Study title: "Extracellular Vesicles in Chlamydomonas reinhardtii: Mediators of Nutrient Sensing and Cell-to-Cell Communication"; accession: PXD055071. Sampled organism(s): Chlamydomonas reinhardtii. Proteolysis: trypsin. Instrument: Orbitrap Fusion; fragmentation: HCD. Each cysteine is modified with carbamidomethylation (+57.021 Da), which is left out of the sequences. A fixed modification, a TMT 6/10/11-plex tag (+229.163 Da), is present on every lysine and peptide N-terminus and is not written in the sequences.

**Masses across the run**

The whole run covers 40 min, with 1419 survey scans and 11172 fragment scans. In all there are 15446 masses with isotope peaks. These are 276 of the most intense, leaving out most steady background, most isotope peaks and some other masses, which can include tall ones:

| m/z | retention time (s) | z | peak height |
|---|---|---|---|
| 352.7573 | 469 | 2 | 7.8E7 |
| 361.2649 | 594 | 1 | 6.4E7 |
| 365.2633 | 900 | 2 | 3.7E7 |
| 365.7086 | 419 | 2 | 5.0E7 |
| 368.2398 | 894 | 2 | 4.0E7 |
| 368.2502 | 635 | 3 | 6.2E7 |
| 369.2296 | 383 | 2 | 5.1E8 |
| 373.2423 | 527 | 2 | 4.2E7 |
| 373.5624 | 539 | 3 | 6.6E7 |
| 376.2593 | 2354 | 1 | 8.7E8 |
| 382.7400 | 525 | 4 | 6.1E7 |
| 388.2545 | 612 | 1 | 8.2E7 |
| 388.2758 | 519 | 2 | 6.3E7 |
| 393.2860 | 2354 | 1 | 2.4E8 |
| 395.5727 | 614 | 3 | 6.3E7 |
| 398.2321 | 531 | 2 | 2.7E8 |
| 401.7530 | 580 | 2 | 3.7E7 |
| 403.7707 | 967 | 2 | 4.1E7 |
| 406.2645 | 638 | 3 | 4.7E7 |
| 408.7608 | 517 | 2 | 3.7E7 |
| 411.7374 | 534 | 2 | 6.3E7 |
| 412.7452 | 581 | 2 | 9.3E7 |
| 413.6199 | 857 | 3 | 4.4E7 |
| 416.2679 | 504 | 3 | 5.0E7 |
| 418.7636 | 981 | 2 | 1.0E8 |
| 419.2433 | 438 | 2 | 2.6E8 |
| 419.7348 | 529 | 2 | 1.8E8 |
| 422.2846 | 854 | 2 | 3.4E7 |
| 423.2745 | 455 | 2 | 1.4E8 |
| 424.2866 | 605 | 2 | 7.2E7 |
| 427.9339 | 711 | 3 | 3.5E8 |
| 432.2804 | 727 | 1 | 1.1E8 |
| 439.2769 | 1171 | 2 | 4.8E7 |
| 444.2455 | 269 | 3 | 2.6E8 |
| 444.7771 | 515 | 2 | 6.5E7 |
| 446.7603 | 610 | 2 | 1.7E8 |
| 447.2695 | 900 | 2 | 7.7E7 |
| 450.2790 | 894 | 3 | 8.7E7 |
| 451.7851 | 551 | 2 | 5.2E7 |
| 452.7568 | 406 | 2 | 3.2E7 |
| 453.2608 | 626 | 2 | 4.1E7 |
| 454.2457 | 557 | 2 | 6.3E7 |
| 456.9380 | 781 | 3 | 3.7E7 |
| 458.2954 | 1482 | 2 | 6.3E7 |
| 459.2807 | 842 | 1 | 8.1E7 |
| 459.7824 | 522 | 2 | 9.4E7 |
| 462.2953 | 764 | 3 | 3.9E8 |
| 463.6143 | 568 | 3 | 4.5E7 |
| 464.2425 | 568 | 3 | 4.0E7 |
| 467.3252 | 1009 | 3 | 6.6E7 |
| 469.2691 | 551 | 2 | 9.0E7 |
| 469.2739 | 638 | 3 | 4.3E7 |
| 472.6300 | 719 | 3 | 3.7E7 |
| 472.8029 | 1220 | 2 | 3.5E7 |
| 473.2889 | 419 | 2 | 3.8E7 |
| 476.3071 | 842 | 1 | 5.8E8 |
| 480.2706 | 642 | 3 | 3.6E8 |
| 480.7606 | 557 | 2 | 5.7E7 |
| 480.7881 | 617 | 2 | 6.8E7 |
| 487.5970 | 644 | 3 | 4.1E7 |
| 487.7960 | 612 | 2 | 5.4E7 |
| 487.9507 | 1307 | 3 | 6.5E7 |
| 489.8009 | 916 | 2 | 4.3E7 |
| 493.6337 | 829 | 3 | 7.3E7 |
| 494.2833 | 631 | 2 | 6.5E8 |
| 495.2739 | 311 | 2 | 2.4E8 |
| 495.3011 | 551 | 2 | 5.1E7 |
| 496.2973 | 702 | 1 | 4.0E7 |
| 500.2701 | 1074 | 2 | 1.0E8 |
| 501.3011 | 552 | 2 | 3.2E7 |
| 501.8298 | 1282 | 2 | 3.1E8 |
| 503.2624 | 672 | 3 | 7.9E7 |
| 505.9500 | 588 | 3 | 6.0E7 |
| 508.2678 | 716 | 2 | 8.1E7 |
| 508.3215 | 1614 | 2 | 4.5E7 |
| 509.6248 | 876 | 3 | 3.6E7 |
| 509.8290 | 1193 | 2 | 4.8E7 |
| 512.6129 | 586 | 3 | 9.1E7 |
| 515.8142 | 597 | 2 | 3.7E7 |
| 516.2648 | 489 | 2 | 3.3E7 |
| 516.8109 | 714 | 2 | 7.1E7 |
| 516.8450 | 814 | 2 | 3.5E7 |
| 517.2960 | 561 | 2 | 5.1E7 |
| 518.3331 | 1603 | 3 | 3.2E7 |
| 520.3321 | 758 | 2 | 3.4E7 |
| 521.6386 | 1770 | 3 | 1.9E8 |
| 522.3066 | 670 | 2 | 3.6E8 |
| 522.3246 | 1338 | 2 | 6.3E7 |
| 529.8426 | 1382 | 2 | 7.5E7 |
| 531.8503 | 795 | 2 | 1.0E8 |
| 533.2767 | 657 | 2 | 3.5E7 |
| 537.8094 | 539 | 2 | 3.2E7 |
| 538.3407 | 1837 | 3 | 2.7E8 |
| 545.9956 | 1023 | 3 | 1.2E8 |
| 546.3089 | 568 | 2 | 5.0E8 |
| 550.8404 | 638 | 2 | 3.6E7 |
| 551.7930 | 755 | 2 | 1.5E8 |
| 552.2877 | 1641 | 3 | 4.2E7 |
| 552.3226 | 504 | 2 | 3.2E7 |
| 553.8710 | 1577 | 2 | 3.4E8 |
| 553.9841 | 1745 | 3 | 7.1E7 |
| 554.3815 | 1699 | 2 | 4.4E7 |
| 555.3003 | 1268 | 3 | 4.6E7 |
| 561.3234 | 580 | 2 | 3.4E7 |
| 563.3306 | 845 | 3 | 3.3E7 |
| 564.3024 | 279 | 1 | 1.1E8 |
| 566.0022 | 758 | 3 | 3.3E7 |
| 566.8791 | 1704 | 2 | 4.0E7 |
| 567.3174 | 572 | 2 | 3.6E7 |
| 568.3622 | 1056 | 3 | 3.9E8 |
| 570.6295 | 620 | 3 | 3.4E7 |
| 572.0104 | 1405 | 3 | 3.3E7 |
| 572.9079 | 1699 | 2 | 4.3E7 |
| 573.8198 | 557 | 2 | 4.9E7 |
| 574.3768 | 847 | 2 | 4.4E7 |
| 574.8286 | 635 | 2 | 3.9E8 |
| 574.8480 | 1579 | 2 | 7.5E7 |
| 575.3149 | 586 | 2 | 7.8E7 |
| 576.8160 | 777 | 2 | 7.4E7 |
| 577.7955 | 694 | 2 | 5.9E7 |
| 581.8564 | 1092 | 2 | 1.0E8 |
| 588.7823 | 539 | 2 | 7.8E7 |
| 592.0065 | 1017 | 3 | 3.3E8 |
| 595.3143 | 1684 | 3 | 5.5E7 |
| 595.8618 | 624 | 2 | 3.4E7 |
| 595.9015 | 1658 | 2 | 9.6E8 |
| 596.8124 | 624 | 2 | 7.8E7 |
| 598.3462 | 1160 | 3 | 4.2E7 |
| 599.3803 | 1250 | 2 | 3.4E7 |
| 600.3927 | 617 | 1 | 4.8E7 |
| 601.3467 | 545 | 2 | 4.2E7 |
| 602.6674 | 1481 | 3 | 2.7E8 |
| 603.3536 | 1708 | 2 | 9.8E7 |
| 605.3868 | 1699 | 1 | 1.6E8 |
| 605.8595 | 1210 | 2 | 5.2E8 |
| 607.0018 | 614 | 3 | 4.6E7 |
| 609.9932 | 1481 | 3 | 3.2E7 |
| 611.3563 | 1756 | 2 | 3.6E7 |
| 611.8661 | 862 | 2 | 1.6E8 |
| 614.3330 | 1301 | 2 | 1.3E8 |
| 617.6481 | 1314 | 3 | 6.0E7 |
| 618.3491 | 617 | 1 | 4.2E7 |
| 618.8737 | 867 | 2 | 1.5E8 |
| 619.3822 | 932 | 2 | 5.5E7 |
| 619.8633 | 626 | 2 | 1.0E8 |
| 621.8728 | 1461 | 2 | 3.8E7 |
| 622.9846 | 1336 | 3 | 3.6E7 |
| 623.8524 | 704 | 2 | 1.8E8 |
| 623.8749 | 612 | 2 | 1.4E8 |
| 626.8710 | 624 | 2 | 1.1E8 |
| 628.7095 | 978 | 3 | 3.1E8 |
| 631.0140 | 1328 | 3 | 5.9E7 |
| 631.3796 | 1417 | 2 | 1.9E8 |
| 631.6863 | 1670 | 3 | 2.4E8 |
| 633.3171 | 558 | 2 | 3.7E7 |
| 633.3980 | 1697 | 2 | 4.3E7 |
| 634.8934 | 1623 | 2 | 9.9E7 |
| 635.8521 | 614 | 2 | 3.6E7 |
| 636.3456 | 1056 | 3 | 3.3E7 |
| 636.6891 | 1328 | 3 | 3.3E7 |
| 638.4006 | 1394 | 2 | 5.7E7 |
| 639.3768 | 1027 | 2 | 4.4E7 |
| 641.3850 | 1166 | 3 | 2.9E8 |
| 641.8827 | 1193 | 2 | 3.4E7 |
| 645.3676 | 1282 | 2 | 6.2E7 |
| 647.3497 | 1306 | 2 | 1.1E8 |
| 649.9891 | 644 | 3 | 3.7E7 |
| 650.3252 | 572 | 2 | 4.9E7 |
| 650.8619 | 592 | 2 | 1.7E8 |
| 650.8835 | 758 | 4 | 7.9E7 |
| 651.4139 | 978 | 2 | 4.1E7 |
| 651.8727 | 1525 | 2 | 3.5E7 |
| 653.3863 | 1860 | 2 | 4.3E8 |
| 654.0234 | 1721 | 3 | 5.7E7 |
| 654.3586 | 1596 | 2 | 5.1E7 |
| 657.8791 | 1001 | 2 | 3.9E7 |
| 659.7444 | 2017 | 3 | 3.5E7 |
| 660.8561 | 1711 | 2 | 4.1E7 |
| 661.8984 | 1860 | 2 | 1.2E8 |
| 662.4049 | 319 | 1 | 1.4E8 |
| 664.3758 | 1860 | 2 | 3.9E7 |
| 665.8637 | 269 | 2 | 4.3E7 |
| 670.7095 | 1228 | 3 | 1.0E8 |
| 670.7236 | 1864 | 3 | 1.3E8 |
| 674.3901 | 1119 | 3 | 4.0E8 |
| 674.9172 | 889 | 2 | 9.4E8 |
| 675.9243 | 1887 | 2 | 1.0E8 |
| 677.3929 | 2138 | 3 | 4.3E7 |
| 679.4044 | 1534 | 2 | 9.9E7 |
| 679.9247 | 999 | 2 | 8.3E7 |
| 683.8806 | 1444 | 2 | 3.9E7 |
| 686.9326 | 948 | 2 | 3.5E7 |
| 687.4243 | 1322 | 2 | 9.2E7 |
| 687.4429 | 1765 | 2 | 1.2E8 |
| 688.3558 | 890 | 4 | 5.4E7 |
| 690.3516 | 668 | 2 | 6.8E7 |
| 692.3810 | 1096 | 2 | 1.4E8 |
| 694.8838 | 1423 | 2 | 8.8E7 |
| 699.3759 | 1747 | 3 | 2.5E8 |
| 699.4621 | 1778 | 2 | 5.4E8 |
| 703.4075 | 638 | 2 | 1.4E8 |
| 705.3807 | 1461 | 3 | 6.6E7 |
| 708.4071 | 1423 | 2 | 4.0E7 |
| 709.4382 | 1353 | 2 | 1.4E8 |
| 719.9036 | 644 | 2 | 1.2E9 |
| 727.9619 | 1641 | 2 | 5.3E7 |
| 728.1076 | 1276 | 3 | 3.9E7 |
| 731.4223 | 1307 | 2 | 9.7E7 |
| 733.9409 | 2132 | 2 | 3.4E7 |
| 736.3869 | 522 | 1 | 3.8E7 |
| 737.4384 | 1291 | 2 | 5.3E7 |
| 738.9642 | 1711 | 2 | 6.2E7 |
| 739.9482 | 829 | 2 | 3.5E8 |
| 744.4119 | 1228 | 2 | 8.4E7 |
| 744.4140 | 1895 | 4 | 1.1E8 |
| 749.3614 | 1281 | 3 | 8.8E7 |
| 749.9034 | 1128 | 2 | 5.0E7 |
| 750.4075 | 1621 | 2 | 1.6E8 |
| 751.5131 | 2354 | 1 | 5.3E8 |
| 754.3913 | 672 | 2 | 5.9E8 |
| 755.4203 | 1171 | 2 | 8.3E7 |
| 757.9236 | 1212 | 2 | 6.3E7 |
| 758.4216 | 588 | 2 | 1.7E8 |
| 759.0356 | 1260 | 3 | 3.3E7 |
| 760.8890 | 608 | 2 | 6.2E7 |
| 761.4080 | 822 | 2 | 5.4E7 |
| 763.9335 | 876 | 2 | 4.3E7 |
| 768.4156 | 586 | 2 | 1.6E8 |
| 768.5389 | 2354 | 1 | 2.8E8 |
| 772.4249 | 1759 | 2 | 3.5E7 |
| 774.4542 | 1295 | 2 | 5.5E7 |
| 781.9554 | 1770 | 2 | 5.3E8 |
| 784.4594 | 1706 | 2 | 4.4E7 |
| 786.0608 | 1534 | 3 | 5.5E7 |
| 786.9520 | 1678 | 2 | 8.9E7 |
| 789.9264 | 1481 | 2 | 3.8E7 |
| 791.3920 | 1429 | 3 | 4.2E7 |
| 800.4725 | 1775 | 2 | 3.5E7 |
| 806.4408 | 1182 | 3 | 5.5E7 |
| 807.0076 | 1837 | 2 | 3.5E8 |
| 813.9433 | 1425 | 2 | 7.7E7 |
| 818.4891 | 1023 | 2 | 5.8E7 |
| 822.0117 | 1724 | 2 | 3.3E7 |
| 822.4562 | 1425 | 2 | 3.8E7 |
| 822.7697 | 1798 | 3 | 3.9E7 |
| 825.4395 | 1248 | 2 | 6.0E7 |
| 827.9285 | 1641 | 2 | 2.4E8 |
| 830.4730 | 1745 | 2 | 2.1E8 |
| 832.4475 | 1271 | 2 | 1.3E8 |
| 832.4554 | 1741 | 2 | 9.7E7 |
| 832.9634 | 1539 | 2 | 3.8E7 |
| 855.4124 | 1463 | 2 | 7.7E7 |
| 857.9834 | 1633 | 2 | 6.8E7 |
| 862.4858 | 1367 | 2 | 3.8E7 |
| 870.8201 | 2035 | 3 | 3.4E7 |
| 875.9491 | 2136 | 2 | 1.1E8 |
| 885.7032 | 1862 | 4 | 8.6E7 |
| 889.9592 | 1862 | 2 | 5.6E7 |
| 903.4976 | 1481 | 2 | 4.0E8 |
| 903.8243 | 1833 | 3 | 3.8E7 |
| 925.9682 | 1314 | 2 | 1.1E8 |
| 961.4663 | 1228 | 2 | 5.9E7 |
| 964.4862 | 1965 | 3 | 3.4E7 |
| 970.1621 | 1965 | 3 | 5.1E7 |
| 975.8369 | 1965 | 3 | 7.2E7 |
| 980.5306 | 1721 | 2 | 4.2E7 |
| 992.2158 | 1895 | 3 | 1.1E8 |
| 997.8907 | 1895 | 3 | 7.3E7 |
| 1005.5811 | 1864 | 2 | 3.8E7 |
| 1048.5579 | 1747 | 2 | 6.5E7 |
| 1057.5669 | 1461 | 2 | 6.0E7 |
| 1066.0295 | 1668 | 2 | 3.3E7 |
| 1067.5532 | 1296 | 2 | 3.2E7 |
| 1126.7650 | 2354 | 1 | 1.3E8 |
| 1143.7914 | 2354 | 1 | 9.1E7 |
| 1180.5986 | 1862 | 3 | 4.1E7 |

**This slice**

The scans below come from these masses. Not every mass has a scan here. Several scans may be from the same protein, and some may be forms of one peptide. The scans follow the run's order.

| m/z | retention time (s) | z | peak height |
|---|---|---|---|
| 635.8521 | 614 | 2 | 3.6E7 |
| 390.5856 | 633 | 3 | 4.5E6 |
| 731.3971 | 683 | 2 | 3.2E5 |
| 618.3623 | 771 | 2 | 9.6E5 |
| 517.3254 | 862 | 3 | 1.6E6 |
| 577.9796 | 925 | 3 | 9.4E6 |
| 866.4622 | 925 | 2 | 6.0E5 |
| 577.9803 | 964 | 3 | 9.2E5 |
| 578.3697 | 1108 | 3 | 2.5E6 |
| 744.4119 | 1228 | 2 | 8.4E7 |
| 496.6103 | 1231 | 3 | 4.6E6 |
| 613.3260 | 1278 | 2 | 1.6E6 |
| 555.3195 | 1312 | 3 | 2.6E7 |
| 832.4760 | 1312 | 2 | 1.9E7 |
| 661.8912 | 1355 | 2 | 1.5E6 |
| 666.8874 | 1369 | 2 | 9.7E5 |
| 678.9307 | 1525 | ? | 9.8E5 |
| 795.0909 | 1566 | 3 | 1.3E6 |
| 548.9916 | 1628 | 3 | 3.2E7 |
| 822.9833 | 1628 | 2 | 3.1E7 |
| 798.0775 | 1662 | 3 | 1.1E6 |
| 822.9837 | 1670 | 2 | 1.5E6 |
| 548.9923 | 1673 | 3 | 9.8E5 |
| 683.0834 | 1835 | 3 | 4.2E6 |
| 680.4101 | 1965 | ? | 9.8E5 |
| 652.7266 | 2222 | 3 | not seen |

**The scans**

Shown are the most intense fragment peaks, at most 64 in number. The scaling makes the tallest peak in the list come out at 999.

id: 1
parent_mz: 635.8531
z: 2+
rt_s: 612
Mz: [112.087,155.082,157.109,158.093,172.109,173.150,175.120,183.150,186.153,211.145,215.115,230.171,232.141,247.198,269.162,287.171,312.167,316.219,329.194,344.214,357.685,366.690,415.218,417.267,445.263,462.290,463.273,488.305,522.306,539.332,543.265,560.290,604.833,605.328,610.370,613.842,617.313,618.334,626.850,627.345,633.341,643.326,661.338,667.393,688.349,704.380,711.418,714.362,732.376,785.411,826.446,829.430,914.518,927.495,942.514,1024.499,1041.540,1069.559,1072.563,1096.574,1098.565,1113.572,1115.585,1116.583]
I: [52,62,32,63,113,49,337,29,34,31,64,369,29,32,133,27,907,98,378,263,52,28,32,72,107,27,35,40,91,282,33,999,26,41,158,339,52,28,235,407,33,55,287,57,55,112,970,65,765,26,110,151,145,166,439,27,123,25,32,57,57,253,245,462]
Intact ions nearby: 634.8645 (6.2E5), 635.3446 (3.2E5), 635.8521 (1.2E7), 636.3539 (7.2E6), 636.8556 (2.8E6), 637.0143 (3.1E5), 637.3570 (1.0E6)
Explained peaks: 175.120 is y1, 232.141 is y2, 329.194 is y3, 539.332 is y5, 610.370 is y6, 711.418 is y7, 826.446 is y8, 927.495 is y9, 344.214 is b1, 445.263 is b2, 560.290 is b3, 661.338 is b4, 732.376 is b5, 829.430 is b6, 942.514 is b7, 157.109 is y1-H2O, 158.093 is y1-NH3, 215.115 is y2-NH3, 312.167 is y3-NH3, 522.306 is y5-NH3, 543.265 is b3-NH3, 643.326 is b4-H2O, 714.362 is b5-H2O, 316.219 is a1, 417.267 is a2, 633.341 is a4, 704.380 is a5, 914.518 is a7, 626.850 is p-H2O²⁺, 627.345 is p-NH3²⁺, 155.082 is int. PG, 183.150 is int. PL-CO, 211.145 is int. PL, 112.087 is Imm-R-NH3, 230.171 is intact tag
Match: NTDTAPLPGR (secure)

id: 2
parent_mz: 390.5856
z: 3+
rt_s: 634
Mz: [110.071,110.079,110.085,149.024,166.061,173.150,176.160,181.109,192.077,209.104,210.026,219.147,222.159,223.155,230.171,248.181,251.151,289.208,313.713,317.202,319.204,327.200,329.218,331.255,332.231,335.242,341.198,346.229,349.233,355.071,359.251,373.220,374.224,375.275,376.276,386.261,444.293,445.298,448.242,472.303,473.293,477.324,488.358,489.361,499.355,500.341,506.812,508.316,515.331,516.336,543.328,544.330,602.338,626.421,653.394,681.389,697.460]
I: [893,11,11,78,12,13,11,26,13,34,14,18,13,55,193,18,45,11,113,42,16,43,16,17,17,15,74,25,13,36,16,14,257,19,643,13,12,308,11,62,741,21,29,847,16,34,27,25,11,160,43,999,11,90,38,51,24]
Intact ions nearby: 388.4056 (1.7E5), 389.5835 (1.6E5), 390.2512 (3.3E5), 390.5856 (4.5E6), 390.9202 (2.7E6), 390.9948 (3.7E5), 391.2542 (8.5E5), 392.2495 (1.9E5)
Explained peaks: 376.276 is y1, 489.361 is y2, 626.421 is y3, 313.713 is y3²⁺, 697.460 is y4, 349.233 is y4²⁺, 317.202 is b1, 374.224 is b2, 473.293 is b3, 544.330 is b4, 681.389 is b5, 341.198 is b5²⁺, 359.251 is y1-NH3, 289.208 is a1, 346.229 is a2, 445.298 is a3, 516.336 is a4, 653.394 is a5, 181.109 is int. AH-CO, 209.104 is int. AH, 223.155 is int. HL-CO, 251.151 is int. HL, 110.071 is Imm-H, 230.171 is intact tag
Match: SGVAHLK (secure)

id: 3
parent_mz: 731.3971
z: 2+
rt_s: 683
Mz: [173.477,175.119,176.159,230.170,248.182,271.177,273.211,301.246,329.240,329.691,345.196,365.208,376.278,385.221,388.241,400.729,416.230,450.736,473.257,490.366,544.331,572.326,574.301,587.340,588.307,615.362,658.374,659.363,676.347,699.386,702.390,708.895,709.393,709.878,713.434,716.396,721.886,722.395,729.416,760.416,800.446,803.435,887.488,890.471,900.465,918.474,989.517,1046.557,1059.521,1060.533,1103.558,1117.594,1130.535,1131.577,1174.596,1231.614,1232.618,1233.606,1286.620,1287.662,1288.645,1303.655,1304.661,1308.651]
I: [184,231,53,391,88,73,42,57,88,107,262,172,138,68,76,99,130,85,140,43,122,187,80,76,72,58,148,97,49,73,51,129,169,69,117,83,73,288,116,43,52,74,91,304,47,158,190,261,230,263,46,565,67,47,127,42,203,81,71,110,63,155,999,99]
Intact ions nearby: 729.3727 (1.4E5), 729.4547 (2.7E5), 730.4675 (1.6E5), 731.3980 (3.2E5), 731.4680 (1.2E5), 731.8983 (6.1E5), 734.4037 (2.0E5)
Explained peaks: 175.119 is y1, 615.362 is y7, 702.390 is y8, 803.435 is y9, 890.471 is y10, 1046.557 is y12, 1117.594 is y13, 345.196 is b1, 416.230 is b2, 473.257 is b3, 572.326 is b4, 659.363 is b5, 760.416 is b6, 918.474 is b8, 989.517 is b9, 1060.533 is b10, 1174.596 is b12, 1287.662 is b13, 271.177 is y2-NH3, 385.221 is y4-NH3, 900.465 is b8-H2O, 388.241 is a2, 544.331 is a4, 722.395 is p-H2O²⁺, 230.170 is intact tag
Match: DAGVSTSAAAGGIR (secure)

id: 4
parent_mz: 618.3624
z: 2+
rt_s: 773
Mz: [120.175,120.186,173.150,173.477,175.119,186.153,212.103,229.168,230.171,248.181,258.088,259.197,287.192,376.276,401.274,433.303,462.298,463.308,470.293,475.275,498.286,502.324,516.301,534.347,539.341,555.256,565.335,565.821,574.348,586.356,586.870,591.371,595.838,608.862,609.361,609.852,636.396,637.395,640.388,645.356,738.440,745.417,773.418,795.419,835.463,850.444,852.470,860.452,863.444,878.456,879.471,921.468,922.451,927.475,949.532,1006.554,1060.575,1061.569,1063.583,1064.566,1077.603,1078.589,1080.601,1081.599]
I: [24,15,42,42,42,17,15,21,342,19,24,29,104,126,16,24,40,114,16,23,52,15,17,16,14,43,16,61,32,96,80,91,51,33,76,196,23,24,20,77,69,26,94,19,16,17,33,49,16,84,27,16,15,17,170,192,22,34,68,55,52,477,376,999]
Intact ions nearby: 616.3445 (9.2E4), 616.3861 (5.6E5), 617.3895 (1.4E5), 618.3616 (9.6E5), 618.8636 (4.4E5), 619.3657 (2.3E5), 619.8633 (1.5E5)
Explained peaks: 376.276 is y1, 463.308 is y2, 591.371 is y3, 738.440 is y4, 852.470 is y5, 949.532 is y6, 475.275 is y6²⁺, 287.192 is b1, 498.286 is b3, 645.356 is b4, 773.418 is b5, 860.452 is b6, 574.348 is y3-NH3, 835.463 is y5-NH3, 259.197 is a1, 470.293 is a3, 745.417 is a5, 609.361 is p-H2O²⁺, 609.852 is p-NH3²⁺, 230.171 is intact tag
Match: GPNFQSK (secure)

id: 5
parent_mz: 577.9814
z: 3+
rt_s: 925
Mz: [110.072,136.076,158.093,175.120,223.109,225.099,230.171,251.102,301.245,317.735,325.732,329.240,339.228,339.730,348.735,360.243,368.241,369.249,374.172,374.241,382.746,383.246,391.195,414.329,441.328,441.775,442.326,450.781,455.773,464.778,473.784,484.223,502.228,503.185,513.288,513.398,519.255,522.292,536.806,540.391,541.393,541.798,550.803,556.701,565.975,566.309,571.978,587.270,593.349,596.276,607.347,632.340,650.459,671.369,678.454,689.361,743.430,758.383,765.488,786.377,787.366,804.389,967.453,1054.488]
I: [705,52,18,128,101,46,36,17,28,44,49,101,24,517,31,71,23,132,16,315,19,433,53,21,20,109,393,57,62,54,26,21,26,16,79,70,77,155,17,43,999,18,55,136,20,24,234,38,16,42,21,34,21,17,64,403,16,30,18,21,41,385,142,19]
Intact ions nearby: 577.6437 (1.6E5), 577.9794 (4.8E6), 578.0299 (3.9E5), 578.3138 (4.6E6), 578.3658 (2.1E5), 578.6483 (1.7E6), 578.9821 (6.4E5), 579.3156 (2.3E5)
Explained peaks: 175.120 is y1, 391.195 is y3, 519.255 is y4, 632.340 is y5, 689.361 is y6, 804.389 is y7, 967.453 is y8, 1054.488 is y9, 596.276 is y10²⁺, 329.240 is b1, 442.326 is b2, 541.393 is b3, 678.454 is b4, 339.730 is b4²⁺, 765.488 is b5, 383.246 is b5²⁺, 464.778 is b6²⁺, 522.292 is b7²⁺, 550.803 is b8²⁺, 607.347 is b9²⁺, 671.369 is b10²⁺, 158.093 is y1-NH3, 374.172 is y3-NH3, 502.228 is y4-NH3, 786.377 is y7-H2O, 787.366 is y7-NH3, 587.270 is y10-H2O²⁺, 374.241 is b5-H2O²⁺, 455.773 is b6-H2O²⁺, 513.288 is b7-H2O²⁺, 541.798 is b8-H2O²⁺, 301.245 is a1, 414.329 is a2, 513.398 is a3, 650.459 is a4, 571.978 is p-H2O³⁺, 223.109 is int. SY-CO, 225.099 is int. HS, 251.102 is int. SY, 110.072 is Imm-H, 136.076 is Imm-Y, 230.171 is intact tag
Match: VLVHSYN(+0.98)GIQSER (secure)

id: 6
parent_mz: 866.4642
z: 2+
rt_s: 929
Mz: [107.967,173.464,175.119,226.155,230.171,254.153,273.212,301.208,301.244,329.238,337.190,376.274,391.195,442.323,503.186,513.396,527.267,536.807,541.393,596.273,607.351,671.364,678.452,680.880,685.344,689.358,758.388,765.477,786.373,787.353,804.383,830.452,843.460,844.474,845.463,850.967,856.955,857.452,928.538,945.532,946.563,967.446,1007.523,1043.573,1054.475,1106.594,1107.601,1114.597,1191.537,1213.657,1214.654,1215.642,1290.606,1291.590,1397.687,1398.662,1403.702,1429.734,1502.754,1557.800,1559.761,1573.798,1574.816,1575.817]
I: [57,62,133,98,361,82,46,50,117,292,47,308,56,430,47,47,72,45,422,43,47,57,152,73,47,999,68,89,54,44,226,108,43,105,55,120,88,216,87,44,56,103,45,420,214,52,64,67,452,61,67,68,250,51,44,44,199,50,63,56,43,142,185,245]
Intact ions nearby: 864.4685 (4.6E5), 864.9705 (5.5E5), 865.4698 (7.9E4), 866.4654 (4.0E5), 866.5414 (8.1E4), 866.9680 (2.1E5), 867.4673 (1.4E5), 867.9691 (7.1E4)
The same neutral mass as scan 5, at another charge and at about the same time. Shared peaks include that scan's b10²⁺, y1, y3, y6, y7, y8, y9 and y10²⁺.
Explained peaks: 175.119 is y1, 391.195 is y3, 689.358 is y6, 804.383 is y7, 967.446 is y8, 1054.475 is y9, 1191.537 is y10, 596.273 is y10²⁺, 1290.606 is y11, 1403.702 is y12, 329.238 is b1, 442.323 is b2, 541.393 is b3, 678.452 is b4, 765.477 is b5, 928.538 is b6, 1043.573 is b7, 1213.657 is b9, 607.351 is b9²⁺, 671.364 is b10²⁺, 1557.800 is b12, 786.373 is y7-H2O, 787.353 is y7-NH3, 301.244 is a1, 513.396 is a3, 857.452 is p-H2O²⁺, 503.186 is int. HSYN(+0.98), 230.171 is intact tag, 1214.654 is b9 iso1
Match: VLVHSYN(+0.98)GIQSER (secure)

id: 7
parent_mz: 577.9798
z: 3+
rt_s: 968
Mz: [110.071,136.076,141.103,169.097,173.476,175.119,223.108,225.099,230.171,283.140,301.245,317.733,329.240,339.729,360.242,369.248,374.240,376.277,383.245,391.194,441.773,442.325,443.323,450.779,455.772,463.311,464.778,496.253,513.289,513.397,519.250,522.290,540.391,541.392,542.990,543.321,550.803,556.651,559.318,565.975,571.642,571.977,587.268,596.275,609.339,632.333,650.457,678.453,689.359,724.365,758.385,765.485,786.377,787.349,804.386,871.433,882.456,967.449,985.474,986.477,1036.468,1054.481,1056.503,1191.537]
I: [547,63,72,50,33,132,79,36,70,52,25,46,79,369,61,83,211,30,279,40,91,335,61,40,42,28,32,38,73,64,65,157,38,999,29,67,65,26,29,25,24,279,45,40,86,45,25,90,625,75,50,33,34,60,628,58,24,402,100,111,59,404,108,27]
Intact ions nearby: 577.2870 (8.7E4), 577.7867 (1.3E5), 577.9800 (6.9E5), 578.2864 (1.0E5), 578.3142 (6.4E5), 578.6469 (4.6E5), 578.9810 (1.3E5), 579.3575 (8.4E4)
The same neutral mass as scan 6, at another charge. The peaks in common include that scan's y1, y3, y6, y7, y8, y9, y10 and y10²⁺.
Explained peaks: 175.119 is y1, 391.194 is y3, 519.250 is y4, 632.333 is y5, 689.359 is y6, 804.386 is y7, 967.449 is y8, 1054.481 is y9, 1191.537 is y10, 596.275 is y10²⁺, 329.240 is b1, 442.325 is b2, 541.392 is b3, 678.453 is b4, 339.729 is b4²⁺, 765.485 is b5, 383.245 is b5²⁺, 464.778 is b6²⁺, 522.290 is b7²⁺, 550.803 is b8²⁺, 786.377 is y7-H2O, 1036.468 is y9-H2O, 587.268 is y10-H2O²⁺, 374.240 is b5-H2O²⁺, 455.772 is b6-H2O²⁺, 513.289 is b7-H2O²⁺, 301.245 is a1, 513.397 is a3, 650.457 is a4, 571.977 is p-H2O³⁺, 225.099 is int. HS, 110.071 is Imm-H, 136.076 is Imm-Y, 230.171 is intact tag
Match: VLVHSYN(+0.98)GIQSER (secure)

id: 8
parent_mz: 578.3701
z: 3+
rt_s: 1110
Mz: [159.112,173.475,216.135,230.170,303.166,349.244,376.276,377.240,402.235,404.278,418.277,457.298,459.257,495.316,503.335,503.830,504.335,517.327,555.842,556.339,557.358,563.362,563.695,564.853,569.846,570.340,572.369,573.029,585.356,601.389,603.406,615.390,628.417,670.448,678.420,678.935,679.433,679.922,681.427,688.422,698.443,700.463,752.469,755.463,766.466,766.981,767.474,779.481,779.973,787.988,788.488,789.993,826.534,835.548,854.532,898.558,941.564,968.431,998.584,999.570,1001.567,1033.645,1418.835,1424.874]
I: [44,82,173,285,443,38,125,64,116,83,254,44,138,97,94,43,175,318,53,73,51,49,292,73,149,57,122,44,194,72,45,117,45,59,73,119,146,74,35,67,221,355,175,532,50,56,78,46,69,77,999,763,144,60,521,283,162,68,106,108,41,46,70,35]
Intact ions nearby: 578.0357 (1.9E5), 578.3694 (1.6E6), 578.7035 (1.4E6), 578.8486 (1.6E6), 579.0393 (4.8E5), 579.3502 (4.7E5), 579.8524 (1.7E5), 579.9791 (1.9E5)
Explained peaks: 376.276 is y1, 504.335 is y2, 603.406 is y3, 700.463 is y4, 898.558 is y6, 628.417 is y7²⁺, 678.935 is y8²⁺, 377.240 is b1, 835.548 is b3, 418.277 is b3²⁺, 1033.645 is b5, 517.327 is b5²⁺, 615.390 is b7²⁺, 349.244 is a1, 572.369 is p-H2O³⁺, 230.170 is intact tag, 679.433 is y8²⁺ iso1
Match: FTKPTPVQK (secure)

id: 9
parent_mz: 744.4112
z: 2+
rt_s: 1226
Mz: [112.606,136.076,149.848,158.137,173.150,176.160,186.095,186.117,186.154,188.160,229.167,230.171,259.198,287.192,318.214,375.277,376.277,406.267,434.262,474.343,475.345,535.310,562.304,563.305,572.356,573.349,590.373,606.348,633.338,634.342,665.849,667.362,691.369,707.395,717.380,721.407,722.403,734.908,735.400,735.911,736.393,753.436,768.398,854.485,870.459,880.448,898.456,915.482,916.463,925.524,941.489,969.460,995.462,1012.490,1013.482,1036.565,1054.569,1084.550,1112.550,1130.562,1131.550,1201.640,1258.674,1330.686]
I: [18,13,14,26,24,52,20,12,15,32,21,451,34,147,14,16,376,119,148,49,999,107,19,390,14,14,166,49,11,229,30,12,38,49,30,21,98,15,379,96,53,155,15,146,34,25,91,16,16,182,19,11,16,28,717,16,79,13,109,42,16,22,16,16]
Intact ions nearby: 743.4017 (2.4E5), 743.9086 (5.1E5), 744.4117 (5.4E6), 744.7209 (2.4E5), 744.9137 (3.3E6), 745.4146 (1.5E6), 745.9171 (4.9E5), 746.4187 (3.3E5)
Explained peaks: 376.277 is y1, 475.345 is y2, 590.373 is y3, 753.436 is y4, 854.485 is y5, 925.524 is y6, 1054.569 is y7, 1201.640 is y8, 287.192 is b1, 434.262 is b2, 563.305 is b3, 634.342 is b4, 898.456 is b6, 1013.482 is b7, 1112.550 is b8, 573.349 is y3-NH3, 717.380 is b5-H2O, 880.448 is b6-H2O, 995.462 is b7-H2O, 259.198 is a1, 406.267 is a2, 535.310 is a3, 606.348 is a4, 870.459 is a6, 1084.550 is a8, 136.076 is Imm-Y, 230.171 is intact tag
Match: GFEATYDVK (secure)

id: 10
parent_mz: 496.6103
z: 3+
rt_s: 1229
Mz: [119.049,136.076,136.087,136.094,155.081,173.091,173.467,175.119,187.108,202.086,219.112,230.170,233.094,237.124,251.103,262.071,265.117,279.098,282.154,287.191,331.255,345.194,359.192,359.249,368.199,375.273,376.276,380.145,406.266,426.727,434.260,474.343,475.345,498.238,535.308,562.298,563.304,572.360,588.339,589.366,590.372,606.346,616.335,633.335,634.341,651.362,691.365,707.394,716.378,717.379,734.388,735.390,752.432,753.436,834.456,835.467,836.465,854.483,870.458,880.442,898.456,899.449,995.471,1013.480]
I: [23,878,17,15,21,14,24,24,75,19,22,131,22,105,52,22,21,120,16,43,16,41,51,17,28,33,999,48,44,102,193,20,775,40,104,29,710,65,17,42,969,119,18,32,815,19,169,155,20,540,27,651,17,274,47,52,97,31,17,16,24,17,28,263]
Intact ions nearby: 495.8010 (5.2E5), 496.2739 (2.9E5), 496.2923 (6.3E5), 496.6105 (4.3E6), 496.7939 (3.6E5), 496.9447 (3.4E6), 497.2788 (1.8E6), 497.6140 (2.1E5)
Same neutral mass as scan 9, in a different charge state and at about the same time. The peaks in common include that scan's b4, b6, b7, y1, y2, y3, y4 and y5.
Explained peaks: 376.276 is y1, 475.345 is y2, 590.372 is y3, 753.436 is y4, 854.483 is y5, 287.191 is b1, 434.260 is b2, 563.304 is b3, 634.341 is b4, 735.390 is b5, 898.456 is b6, 1013.480 is b7, 359.249 is y1-NH3, 572.360 is y3-H2O, 836.465 is y5-H2O, 616.335 is b4-H2O, 717.379 is b5-H2O, 880.442 is b6-H2O, 995.471 is b7-H2O, 406.266 is a2, 535.308 is a3, 606.346 is a4, 707.394 is a5, 870.458 is a6, 155.081 is int. AT-H2O, 173.091 is int. AT, 237.124 is int. TY-CO, 251.103 is int. YD-CO, 265.117 is int. TY, 279.098 is int. YD, 380.145 is int. TYD, 136.076 is Imm-Y, 230.170 is intact tag
Match: GFEATYDVK (secure)

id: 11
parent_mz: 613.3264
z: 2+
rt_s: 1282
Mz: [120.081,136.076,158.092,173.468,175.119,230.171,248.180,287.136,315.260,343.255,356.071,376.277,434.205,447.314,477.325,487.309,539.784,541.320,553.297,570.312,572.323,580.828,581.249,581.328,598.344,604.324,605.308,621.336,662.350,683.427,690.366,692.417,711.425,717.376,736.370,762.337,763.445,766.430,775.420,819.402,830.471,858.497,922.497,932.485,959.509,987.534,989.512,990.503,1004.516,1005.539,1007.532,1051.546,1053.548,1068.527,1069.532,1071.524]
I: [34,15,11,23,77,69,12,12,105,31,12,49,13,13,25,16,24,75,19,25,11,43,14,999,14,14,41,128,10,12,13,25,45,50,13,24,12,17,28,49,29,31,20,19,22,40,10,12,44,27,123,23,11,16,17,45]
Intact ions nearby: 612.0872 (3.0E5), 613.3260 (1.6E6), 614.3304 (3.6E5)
Explained peaks: 175.119 is y1, 621.336 is y5, 736.370 is y6, 343.255 is b1, 605.308 is b3, 662.350 is b4, 775.420 is b5, 922.497 is b6, 1051.546 is b7, 158.092 is y1-NH3, 287.136 is y2-NH3, 434.205 is y3-NH3, 819.402 is y7-CH4SO, 541.320 is b3-CH4SO, 598.344 is b4-CH4SO, 711.425 is b5-CH4SO, 858.497 is b6-CH4SO, 987.534 is b7-CH4SO, 315.260 is a1, 581.328 is p-CH4SO²⁺, 604.324 is p-H2O²⁺, 120.081 is Imm-F, 230.171 is intact tag
Match: IM(+15.99)DGLFER (secure)

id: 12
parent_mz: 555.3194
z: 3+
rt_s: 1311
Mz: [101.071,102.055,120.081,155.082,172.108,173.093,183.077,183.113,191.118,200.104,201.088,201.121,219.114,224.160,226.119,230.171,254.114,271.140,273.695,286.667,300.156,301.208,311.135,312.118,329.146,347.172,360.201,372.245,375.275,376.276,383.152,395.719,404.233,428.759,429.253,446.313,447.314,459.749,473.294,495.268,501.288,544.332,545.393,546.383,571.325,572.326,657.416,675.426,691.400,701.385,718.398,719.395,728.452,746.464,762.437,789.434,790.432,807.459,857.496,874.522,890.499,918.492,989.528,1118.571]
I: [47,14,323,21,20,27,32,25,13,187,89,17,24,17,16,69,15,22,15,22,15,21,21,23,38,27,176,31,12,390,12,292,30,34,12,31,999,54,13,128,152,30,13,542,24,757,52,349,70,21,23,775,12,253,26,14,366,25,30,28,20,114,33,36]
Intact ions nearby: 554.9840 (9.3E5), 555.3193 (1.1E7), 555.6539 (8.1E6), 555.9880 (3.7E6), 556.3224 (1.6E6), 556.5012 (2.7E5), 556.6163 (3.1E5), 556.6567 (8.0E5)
Explained peaks: 376.276 is y1, 447.314 is y2, 224.160 is y2²⁺, 546.383 is y3, 273.695 is y3²⁺, 675.426 is y4, 746.464 is y5, 874.522 is y6, 301.208 is b1, 372.245 is b2, 501.288 is b3, 572.326 is b4, 719.395 is b5, 790.432 is b6, 918.492 is b7, 989.528 is b8, 1118.571 is b9, 657.416 is y4-H2O, 728.452 is y5-H2O, 857.496 is y6-NH3, 428.759 is y6-H2O²⁺, 429.253 is y6-NH3²⁺, 701.385 is b5-H2O, 473.294 is a3, 544.332 is a4, 691.400 is a5, 762.437 is a6, 890.499 is a7, 172.108 is int. AQ-CO, 173.093 is int. AE-CO, 183.077 is int. AE-H2O, 191.118 is int. AF-CO, 200.104 is int. AQ, 201.088 is int. AE, 219.114 is int. AF, 271.140 is int. AQA, 300.156 is int. AEV, 311.135 is int. QAE-H2O, 329.146 is int. QAE, 347.172 is int. FAQ, 101.071 is Imm-Q, 102.055 is Imm-E, 120.081 is Imm-F, 230.171 is intact tag
Match: AAEAFAQAEVAK (secure)

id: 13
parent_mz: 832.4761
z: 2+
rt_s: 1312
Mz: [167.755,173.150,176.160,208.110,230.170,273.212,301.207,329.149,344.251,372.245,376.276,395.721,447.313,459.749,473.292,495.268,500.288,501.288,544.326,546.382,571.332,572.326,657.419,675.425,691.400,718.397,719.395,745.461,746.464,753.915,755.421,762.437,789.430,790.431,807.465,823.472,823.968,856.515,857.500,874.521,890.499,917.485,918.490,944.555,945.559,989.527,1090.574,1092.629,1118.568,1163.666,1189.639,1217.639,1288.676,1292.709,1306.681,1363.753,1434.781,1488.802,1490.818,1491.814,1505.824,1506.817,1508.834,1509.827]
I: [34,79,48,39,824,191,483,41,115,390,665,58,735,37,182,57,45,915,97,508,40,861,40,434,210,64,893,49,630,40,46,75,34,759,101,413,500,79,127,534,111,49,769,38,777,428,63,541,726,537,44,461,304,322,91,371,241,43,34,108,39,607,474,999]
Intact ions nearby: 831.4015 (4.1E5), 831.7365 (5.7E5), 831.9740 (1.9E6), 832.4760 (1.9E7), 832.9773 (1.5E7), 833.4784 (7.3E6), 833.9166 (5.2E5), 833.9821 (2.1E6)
The same neutral mass as scan 12, at another charge and at about the same time. Shared peaks include that scan's b8, b9, y1, y2, y3, y4, y5 and y6.
Explained peaks: 376.276 is y1, 447.313 is y2, 546.382 is y3, 675.425 is y4, 746.464 is y5, 874.521 is y6, 945.559 is y7, 1092.629 is y8, 1163.666 is y9, 1292.709 is y10, 1363.753 is y11, 301.207 is b1, 372.245 is b2, 501.288 is b3, 572.326 is b4, 719.395 is b5, 790.431 is b6, 918.490 is b7, 989.527 is b8, 1118.568 is b9, 1217.639 is b10, 1288.676 is b11, 657.419 is y4-H2O, 856.515 is y6-H2O, 857.500 is y6-NH3, 273.212 is a1, 344.251 is a2, 473.292 is a3, 691.400 is a5, 762.437 is a6, 890.499 is a7, 1090.574 is a9, 1189.639 is a10, 823.472 is p-H2O²⁺, 823.968 is p-NH3²⁺, 329.149 is int. QAE, 230.170 is intact tag
Match: AAEAFAQAEVAK (secure)

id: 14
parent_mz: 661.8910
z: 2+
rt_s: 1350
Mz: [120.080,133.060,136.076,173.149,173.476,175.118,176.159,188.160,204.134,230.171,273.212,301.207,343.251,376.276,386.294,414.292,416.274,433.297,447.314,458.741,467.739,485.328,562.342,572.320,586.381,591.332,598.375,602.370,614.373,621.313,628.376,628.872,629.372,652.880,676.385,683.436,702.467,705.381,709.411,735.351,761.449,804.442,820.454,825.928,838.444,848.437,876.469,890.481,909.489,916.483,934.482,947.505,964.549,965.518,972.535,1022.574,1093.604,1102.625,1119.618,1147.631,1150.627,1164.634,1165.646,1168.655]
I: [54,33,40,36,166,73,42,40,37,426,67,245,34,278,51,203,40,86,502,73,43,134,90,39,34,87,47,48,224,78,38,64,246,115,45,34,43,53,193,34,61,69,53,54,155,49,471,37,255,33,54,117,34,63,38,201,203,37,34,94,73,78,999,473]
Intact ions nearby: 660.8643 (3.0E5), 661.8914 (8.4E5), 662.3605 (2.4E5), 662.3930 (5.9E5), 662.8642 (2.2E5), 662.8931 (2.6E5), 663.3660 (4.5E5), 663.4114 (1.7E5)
Explained peaks: 376.276 is y1, 447.314 is y2, 562.342 is y3, 709.411 is y4, 909.489 is y6, 1022.574 is y7, 301.207 is b1, 414.292 is b2, 485.328 is b3, 614.373 is b4, 876.469 is b6, 947.505 is b7, 273.212 is a1, 386.294 is a2, 586.381 is a4, 652.880 is p-H2O²⁺, 120.080 is Imm-F, 230.171 is intact tag
Match: ALAEFDAK (secure)

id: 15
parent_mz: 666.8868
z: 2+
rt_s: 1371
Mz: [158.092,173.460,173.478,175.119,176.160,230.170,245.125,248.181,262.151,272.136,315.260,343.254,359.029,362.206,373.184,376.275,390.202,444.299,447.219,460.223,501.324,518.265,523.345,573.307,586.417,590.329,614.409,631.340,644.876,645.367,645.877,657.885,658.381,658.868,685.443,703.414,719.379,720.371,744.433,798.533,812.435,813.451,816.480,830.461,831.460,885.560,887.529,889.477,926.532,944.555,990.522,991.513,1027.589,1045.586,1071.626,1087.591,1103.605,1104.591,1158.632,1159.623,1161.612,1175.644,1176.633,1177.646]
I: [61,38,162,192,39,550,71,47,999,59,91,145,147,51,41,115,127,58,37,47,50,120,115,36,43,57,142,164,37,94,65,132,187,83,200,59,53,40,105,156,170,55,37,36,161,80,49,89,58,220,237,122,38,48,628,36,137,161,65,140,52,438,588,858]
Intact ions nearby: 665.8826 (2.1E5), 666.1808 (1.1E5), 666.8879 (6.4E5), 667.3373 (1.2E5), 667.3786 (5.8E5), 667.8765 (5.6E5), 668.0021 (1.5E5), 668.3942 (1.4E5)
Explained peaks: 175.119 is y1, 262.151 is y2, 889.477 is y9, 990.522 is y10, 343.254 is b1, 444.299 is b2, 501.324 is b3, 614.409 is b4, 685.443 is b5, 798.533 is b6, 885.560 is b7, 1071.626 is b9, 158.092 is y1-NH3, 245.125 is y2-NH3, 315.260 is a1, 586.417 is a4, 657.885 is p-H2O²⁺, 658.381 is p-NH3²⁺, 230.170 is intact tag
Match: LTGLALSADSR (secure)

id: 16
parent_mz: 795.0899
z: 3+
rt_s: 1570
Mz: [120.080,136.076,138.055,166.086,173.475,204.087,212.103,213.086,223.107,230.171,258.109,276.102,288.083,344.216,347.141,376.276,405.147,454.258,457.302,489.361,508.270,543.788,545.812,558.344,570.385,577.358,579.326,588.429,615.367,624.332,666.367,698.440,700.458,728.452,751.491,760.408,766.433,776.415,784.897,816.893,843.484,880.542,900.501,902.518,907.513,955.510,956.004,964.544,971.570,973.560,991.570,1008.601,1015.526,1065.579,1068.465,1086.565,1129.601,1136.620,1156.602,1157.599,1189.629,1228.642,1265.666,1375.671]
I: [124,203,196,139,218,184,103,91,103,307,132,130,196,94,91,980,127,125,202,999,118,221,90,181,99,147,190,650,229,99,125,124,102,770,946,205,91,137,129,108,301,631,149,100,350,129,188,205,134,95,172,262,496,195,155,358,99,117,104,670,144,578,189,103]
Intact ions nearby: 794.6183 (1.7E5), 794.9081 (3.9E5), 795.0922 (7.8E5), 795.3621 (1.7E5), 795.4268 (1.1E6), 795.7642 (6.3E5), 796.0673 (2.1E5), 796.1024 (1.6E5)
Explained peaks: 376.276 is y1, 489.361 is y2, 588.429 is y3, 751.491 is y4, 880.542 is y5, 1008.601 is y6, 344.216 is b1, 457.302 is b2, 558.344 is b3, 615.367 is b4, 728.452 is b5, 843.484 is b6, 900.501 is b7, 1015.526 is b8, 1086.565 is b9, 1157.599 is b10, 1228.642 is b11, 1375.671 is b12, 991.570 is y6-NH3, 700.458 is a5, 1129.601 is a10, 258.109 is int. QE, 276.102 is int. M(+15.99)Q, 288.083 is int. N(+0.98)GD, 347.141 is int. AM(+15.99)Q, 405.147 is int. M(+15.99)QE, 136.076 is Imm-Y, 230.171 is intact tag
Match: NLTGLN(+0.98)GDAAAM(+15.99)QEYVIK (secure)

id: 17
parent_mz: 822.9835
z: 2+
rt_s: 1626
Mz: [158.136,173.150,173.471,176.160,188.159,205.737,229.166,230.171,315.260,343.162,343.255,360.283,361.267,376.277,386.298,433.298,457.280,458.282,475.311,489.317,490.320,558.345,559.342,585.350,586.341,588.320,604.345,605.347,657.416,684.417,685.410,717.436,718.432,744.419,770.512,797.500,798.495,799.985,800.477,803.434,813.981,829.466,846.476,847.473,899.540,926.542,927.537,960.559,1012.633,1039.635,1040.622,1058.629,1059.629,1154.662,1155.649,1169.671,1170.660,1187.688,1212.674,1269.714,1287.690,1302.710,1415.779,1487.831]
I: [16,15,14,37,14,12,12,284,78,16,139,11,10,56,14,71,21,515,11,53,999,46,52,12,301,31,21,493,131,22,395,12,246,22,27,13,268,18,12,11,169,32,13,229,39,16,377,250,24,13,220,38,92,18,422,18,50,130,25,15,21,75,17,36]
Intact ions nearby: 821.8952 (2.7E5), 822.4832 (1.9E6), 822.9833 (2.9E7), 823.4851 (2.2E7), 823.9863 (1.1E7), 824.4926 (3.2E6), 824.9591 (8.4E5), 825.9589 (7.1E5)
Explained peaks: 376.277 is y1, 433.298 is y2, 490.320 is y3, 605.347 is y4, 718.432 is y5, 847.473 is y6, 960.559 is y7, 1059.629 is y8, 1187.688 is y9, 1302.710 is y10, 343.255 is b1, 458.282 is b2, 586.341 is b3, 685.410 is b4, 798.495 is b5, 927.537 is b6, 1040.622 is b7, 1155.649 is b8, 1212.674 is b9, 588.320 is y4-NH3, 829.466 is y6-H2O, 1169.671 is y9-H2O, 1170.660 is y9-NH3, 315.260 is a1, 558.345 is a3, 657.416 is a4, 899.540 is a6, 1012.633 is a7, 813.981 is p-H2O²⁺, 343.162 is int. DQV, 230.171 is intact tag
Match: LDQVIELN(+0.98)GGK (secure)

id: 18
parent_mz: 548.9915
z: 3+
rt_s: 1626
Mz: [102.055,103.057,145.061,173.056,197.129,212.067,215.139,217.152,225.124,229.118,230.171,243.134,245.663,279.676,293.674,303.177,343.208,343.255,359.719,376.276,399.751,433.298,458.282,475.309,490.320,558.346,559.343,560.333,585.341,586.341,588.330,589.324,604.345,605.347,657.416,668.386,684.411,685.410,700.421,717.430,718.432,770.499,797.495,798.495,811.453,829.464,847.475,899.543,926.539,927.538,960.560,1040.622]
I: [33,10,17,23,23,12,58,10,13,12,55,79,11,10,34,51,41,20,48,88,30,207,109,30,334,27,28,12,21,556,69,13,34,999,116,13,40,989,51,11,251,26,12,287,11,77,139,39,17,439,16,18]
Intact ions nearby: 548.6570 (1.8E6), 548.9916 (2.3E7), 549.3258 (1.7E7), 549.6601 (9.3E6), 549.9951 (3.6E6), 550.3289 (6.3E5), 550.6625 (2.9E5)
Same neutral mass as scan 17, in a different charge state and at about the same time. Recurring here: that scan's b7, y1, y2, y3, y4, y5, y6 and y7.
Explained peaks: 376.276 is y1, 433.298 is y2, 217.152 is y2²⁺, 490.320 is y3, 245.663 is y3²⁺, 605.347 is y4, 303.177 is y4²⁺, 718.432 is y5, 359.719 is y5²⁺, 847.475 is y6, 960.560 is y7, 343.255 is b1, 458.282 is b2, 586.341 is b3, 685.410 is b4, 798.495 is b5, 927.538 is b6, 1040.622 is b7, 829.464 is y6-H2O, 585.341 is y9-H2O²⁺, 668.386 is b4-NH3, 558.346 is a3, 657.416 is a4, 770.499 is a5, 899.543 is a6, 145.061 is int. N(+0.98)G-CO, 173.056 is int. N(+0.98)G, 215.139 is int. IE-CO, 225.124 is int. IE-H2O, 229.118 is int. LN(+0.98), 243.134 is int. IE, 102.055 is Imm-E, 230.171 is intact tag
Match: LDQVIELN(+0.98)GGK (secure)

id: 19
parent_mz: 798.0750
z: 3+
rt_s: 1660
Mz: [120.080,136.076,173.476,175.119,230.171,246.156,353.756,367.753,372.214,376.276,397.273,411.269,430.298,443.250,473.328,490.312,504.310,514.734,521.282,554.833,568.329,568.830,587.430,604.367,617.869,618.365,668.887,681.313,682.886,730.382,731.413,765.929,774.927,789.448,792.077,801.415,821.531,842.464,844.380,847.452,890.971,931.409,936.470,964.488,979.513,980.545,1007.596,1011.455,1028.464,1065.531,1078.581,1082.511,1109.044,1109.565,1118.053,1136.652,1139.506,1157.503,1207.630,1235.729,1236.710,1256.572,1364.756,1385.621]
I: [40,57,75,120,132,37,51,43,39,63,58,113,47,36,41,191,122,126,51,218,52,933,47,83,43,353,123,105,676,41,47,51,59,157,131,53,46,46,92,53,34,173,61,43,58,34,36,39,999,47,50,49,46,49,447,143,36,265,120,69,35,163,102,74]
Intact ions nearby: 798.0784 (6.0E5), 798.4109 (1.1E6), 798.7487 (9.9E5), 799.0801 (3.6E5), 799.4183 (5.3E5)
Explained peaks: 175.119 is y1, 246.156 is y2, 521.282 is y4, 681.313 is y5, 844.380 is y6, 931.409 is y7, 1028.464 is y8, 514.734 is y8²⁺, 1157.503 is y9, 1256.572 is y10, 1385.621 is y11, 587.430 is b1, 367.753 is b2²⁺, 821.531 is b3, 411.269 is b3²⁺, 1007.596 is b4, 504.310 is b4²⁺, 1136.652 is b5, 568.830 is b5²⁺, 1235.729 is b6, 618.365 is b6²⁺, 1364.756 is b7, 682.886 is b7²⁺, 731.413 is b8²⁺, 774.927 is b9²⁺, 936.470 is b11²⁺, 1109.565 is b14²⁺, 1139.506 is y9-H2O, 765.929 is b9-H2O²⁺, 847.452 is b10-H2O²⁺, 1065.531 is b13-NH3²⁺, 792.077 is p-H2O³⁺, 120.080 is Imm-F, 136.076 is Imm-Y, 230.171 is intact tag
Match: KFSWEVEPSYCFQAR (secure)

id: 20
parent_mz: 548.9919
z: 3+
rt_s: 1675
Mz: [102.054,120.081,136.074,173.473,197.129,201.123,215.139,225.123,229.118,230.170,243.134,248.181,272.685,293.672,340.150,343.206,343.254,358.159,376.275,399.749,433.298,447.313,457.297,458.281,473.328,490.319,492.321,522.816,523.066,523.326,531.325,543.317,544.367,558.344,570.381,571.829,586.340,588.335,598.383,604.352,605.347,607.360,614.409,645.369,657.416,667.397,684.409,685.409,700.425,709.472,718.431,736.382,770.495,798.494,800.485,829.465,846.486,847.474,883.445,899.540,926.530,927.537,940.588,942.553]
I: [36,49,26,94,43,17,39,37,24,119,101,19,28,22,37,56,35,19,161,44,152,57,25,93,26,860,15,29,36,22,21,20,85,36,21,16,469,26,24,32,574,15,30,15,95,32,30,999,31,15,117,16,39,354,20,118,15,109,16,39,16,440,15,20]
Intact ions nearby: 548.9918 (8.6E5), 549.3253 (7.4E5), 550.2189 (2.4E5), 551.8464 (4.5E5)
The same precursor as scan 18. The peaks in common include scan 18's b5, b6, y1, y2, y3, y4, y5 and y6.
Explained peaks: 376.275 is y1, 433.298 is y2, 490.319 is y3, 605.347 is y4, 718.431 is y5, 847.474 is y6, 343.254 is b1, 458.281 is b2, 586.340 is b3, 685.409 is b4, 798.494 is b5, 927.537 is b6, 829.465 is y6-H2O, 942.553 is y7-H2O, 667.397 is b4-H2O, 558.344 is a3, 657.416 is a4, 770.495 is a5, 899.540 is a6, 543.317 is p-NH3³⁺, 201.123 is int. LN(+0.98)-CO, 215.139 is int. IE-CO, 225.123 is int. IE-H2O, 229.118 is int. LN(+0.98), 243.134 is int. IE, 340.150 is int. ELN(+0.98)-H2O, 358.159 is int. ELN(+0.98), 102.054 is Imm-E, 230.170 is intact tag
Match: LDQVIELN(+0.98)GGK (secure)

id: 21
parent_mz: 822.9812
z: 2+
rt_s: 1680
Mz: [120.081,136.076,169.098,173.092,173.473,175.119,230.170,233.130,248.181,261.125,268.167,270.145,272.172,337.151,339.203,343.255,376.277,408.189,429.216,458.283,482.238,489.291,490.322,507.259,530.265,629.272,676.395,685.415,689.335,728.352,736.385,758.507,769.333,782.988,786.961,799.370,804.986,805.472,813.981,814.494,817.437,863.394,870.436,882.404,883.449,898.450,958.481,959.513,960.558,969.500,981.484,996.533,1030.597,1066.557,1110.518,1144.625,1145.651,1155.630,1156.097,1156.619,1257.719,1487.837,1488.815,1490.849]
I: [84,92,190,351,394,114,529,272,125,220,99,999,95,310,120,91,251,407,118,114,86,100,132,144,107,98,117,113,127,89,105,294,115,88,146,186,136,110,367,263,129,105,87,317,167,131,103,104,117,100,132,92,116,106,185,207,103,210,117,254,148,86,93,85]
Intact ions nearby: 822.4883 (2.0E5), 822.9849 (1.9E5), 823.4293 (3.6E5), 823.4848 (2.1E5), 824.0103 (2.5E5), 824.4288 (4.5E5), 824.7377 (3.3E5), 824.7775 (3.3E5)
Explained peaks: 376.277 is y1, 490.322 is y3, 960.558 is y7, 343.255 is b1, 458.283 is b2, 685.415 is b4, 813.981 is p-H2O²⁺, 230.170 is intact tag
Match: LDQVIELN(+0.98)GGK (outside chance)

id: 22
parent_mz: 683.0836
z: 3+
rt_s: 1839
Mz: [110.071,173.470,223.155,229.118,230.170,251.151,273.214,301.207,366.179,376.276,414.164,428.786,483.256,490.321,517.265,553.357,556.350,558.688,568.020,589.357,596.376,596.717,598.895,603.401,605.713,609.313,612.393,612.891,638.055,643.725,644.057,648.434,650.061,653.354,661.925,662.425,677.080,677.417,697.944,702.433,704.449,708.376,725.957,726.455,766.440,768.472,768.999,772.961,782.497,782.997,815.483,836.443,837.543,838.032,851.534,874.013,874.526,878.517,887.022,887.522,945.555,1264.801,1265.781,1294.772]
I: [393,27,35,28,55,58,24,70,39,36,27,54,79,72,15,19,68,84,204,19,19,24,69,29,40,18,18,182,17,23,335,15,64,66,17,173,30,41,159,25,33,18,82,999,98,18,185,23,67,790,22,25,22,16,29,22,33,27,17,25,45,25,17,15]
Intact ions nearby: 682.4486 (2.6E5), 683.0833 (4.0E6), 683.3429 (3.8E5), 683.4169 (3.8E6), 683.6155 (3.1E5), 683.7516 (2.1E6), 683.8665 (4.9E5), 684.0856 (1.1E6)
Explained peaks: 483.256 is y4, 874.013 is y15²⁺, 301.207 is b1, 428.786 is b4²⁺, 556.350 is b7²⁺, 612.891 is b8²⁺, 662.425 is b9²⁺, 697.944 is b10²⁺, 726.455 is b11²⁺, 782.997 is b12²⁺, 851.534 is b13²⁺, 273.214 is a1, 677.080 is p-H2O³⁺, 677.417 is p-NH3³⁺, 223.155 is int. LH-CO, 229.118 is int. LD, 251.151 is int. LH, 366.179 is int. HLD, 110.071 is Imm-H, 230.170 is intact tag
Match: APTKPTGIVAGLHLDV (secure)

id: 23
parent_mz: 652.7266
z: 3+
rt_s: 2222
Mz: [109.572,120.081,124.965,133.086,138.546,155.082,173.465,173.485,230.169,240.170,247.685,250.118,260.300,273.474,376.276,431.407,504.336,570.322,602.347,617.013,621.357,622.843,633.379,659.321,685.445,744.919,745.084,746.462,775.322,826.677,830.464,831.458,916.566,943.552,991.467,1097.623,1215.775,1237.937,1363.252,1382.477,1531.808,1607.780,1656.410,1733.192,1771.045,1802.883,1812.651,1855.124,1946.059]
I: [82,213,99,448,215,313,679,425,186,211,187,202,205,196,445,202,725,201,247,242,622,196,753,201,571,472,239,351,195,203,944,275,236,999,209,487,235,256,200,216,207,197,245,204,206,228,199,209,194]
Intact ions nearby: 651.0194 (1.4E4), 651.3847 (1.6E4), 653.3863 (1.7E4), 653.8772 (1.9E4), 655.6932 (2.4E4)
Explained peaks: 376.276 is y1, 504.336 is y3, 633.379 is y4, 746.462 is y5, 916.566 is y7, 602.347 is b3, 830.464 is b5, 943.552 is b6, 1097.623 is b8, 230.169 is intact tag
Match: IQMLDLPGIIEGAK (secure)

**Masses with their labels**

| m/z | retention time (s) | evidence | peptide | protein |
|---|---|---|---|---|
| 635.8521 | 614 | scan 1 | NTDTAPLPGR | Peptidase M11 gametolysin domain-containing protein (A8IZV1) |
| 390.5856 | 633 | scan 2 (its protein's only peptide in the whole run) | SGVAHLK | ERY2 (rests on one peptide) |
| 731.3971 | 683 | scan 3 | DAGVSTSAAAGGIR | Uncharacterized protein (A0A2K3DTG8) |
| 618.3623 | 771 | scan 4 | GPNFQSK | Peptidase M11 gametolysin domain-containing protein (A8IZV1) |
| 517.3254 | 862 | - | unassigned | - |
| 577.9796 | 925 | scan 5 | VLVHSYN(+0.98)GIQSER | Peptidase M11 gametolysin domain-containing protein (A8IZV1) |
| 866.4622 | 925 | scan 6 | VLVHSYN(+0.98)GIQSER | Peptidase M11 gametolysin domain-containing protein (A8IZV1) |
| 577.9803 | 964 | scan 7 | VLVHSYN(+0.98)GIQSER | Peptidase M11 gametolysin domain-containing protein (A8IZV1) |
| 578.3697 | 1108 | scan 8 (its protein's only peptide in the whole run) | FTKPTPVQK | RNA helicase (A0A2K3D9L7) (rests on one peptide) |
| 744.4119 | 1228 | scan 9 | GFEATYDVK | Uncharacterized protein (A0A2K3E4T1) |
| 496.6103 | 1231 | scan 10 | GFEATYDVK | Uncharacterized protein (A0A2K3E4T1) |
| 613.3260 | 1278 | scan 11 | IM(+15.99)DGLFER | Uncharacterized protein (A8IQB8) |
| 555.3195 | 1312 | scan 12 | AAEAFAQAEVAK | Peptidase M11 gametolysin domain-containing protein (A8IZV1) |
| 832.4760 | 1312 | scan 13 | AAEAFAQAEVAK | Peptidase M11 gametolysin domain-containing protein (A8IZV1) |
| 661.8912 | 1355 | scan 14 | ALAEFDAK | Uncharacterized protein (A0A2K3DTG8) |
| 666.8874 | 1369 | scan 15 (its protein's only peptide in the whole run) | LTGLALSADSR | Small-subunit processome Utp21 domain-containing protein (A0A2K3DCA0) (rests on one peptide) |
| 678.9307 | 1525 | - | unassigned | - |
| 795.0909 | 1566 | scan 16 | NLTGLN(+0.98)GDAAAM(+15.99)QEYVIK | Uncharacterized protein (A8IQB8) |
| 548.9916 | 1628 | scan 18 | LDQVIELN(+0.98)GGK | Uncharacterized protein (A0A2K3E4T1) |
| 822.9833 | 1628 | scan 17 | LDQVIELN(+0.98)GGK | Uncharacterized protein (A0A2K3E4T1) |
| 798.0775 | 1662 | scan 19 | KFSWEVEPSYCFQAR | Uncharacterized protein (A0A2K3E4T1) |
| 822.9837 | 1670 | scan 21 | LDQVIELN(+0.98)GGK (only a guess) | Uncharacterized protein (A0A2K3E4T1), if the peptide is right |
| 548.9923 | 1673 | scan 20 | LDQVIELN(+0.98)GGK | Uncharacterized protein (A0A2K3E4T1) |
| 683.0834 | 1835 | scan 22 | APTKPTGIVAGLHLDV | Uncharacterized protein (A0A2K3E4T1) |
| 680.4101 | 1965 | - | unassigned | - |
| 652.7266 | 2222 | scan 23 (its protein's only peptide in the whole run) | IQMLDLPGIIEGAK | DRG1p (rests on one peptide) |

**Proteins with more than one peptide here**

- Scans 1, 4, 5, 6, 7, 12 and 13: 4 peptides of Peptidase M11 gametolysin domain-containing protein (CHLRE_09g393700v5, A8IZV1). These scans cover residues 162-171, 327-338, 551-563 and 575-581 of its 647 residues.
- Scans 3 and 14: 2 peptides of Uncharacterized protein (CHLRE_04g217933v5, A0A2K3DTG8). These scans cover residues 63-76 and 280-287 of its 357 residues.
- Scans 9, 10, 17, 18, 19, 20 and 22: 4 peptides of Uncharacterized protein (CHLRE_01g002500v5, A0A2K3E4T1). These scans cover residues 50-58, 105-119, 123-133 and 228-243 of its 243 residues. Scan 21 may belong here too.
- Scans 11 and 16: 2 peptides of Uncharacterized protein (CHLRE_17g701700v5, A8IQB8). These scans cover residues 270-277 and 348-365 of its 401 residues.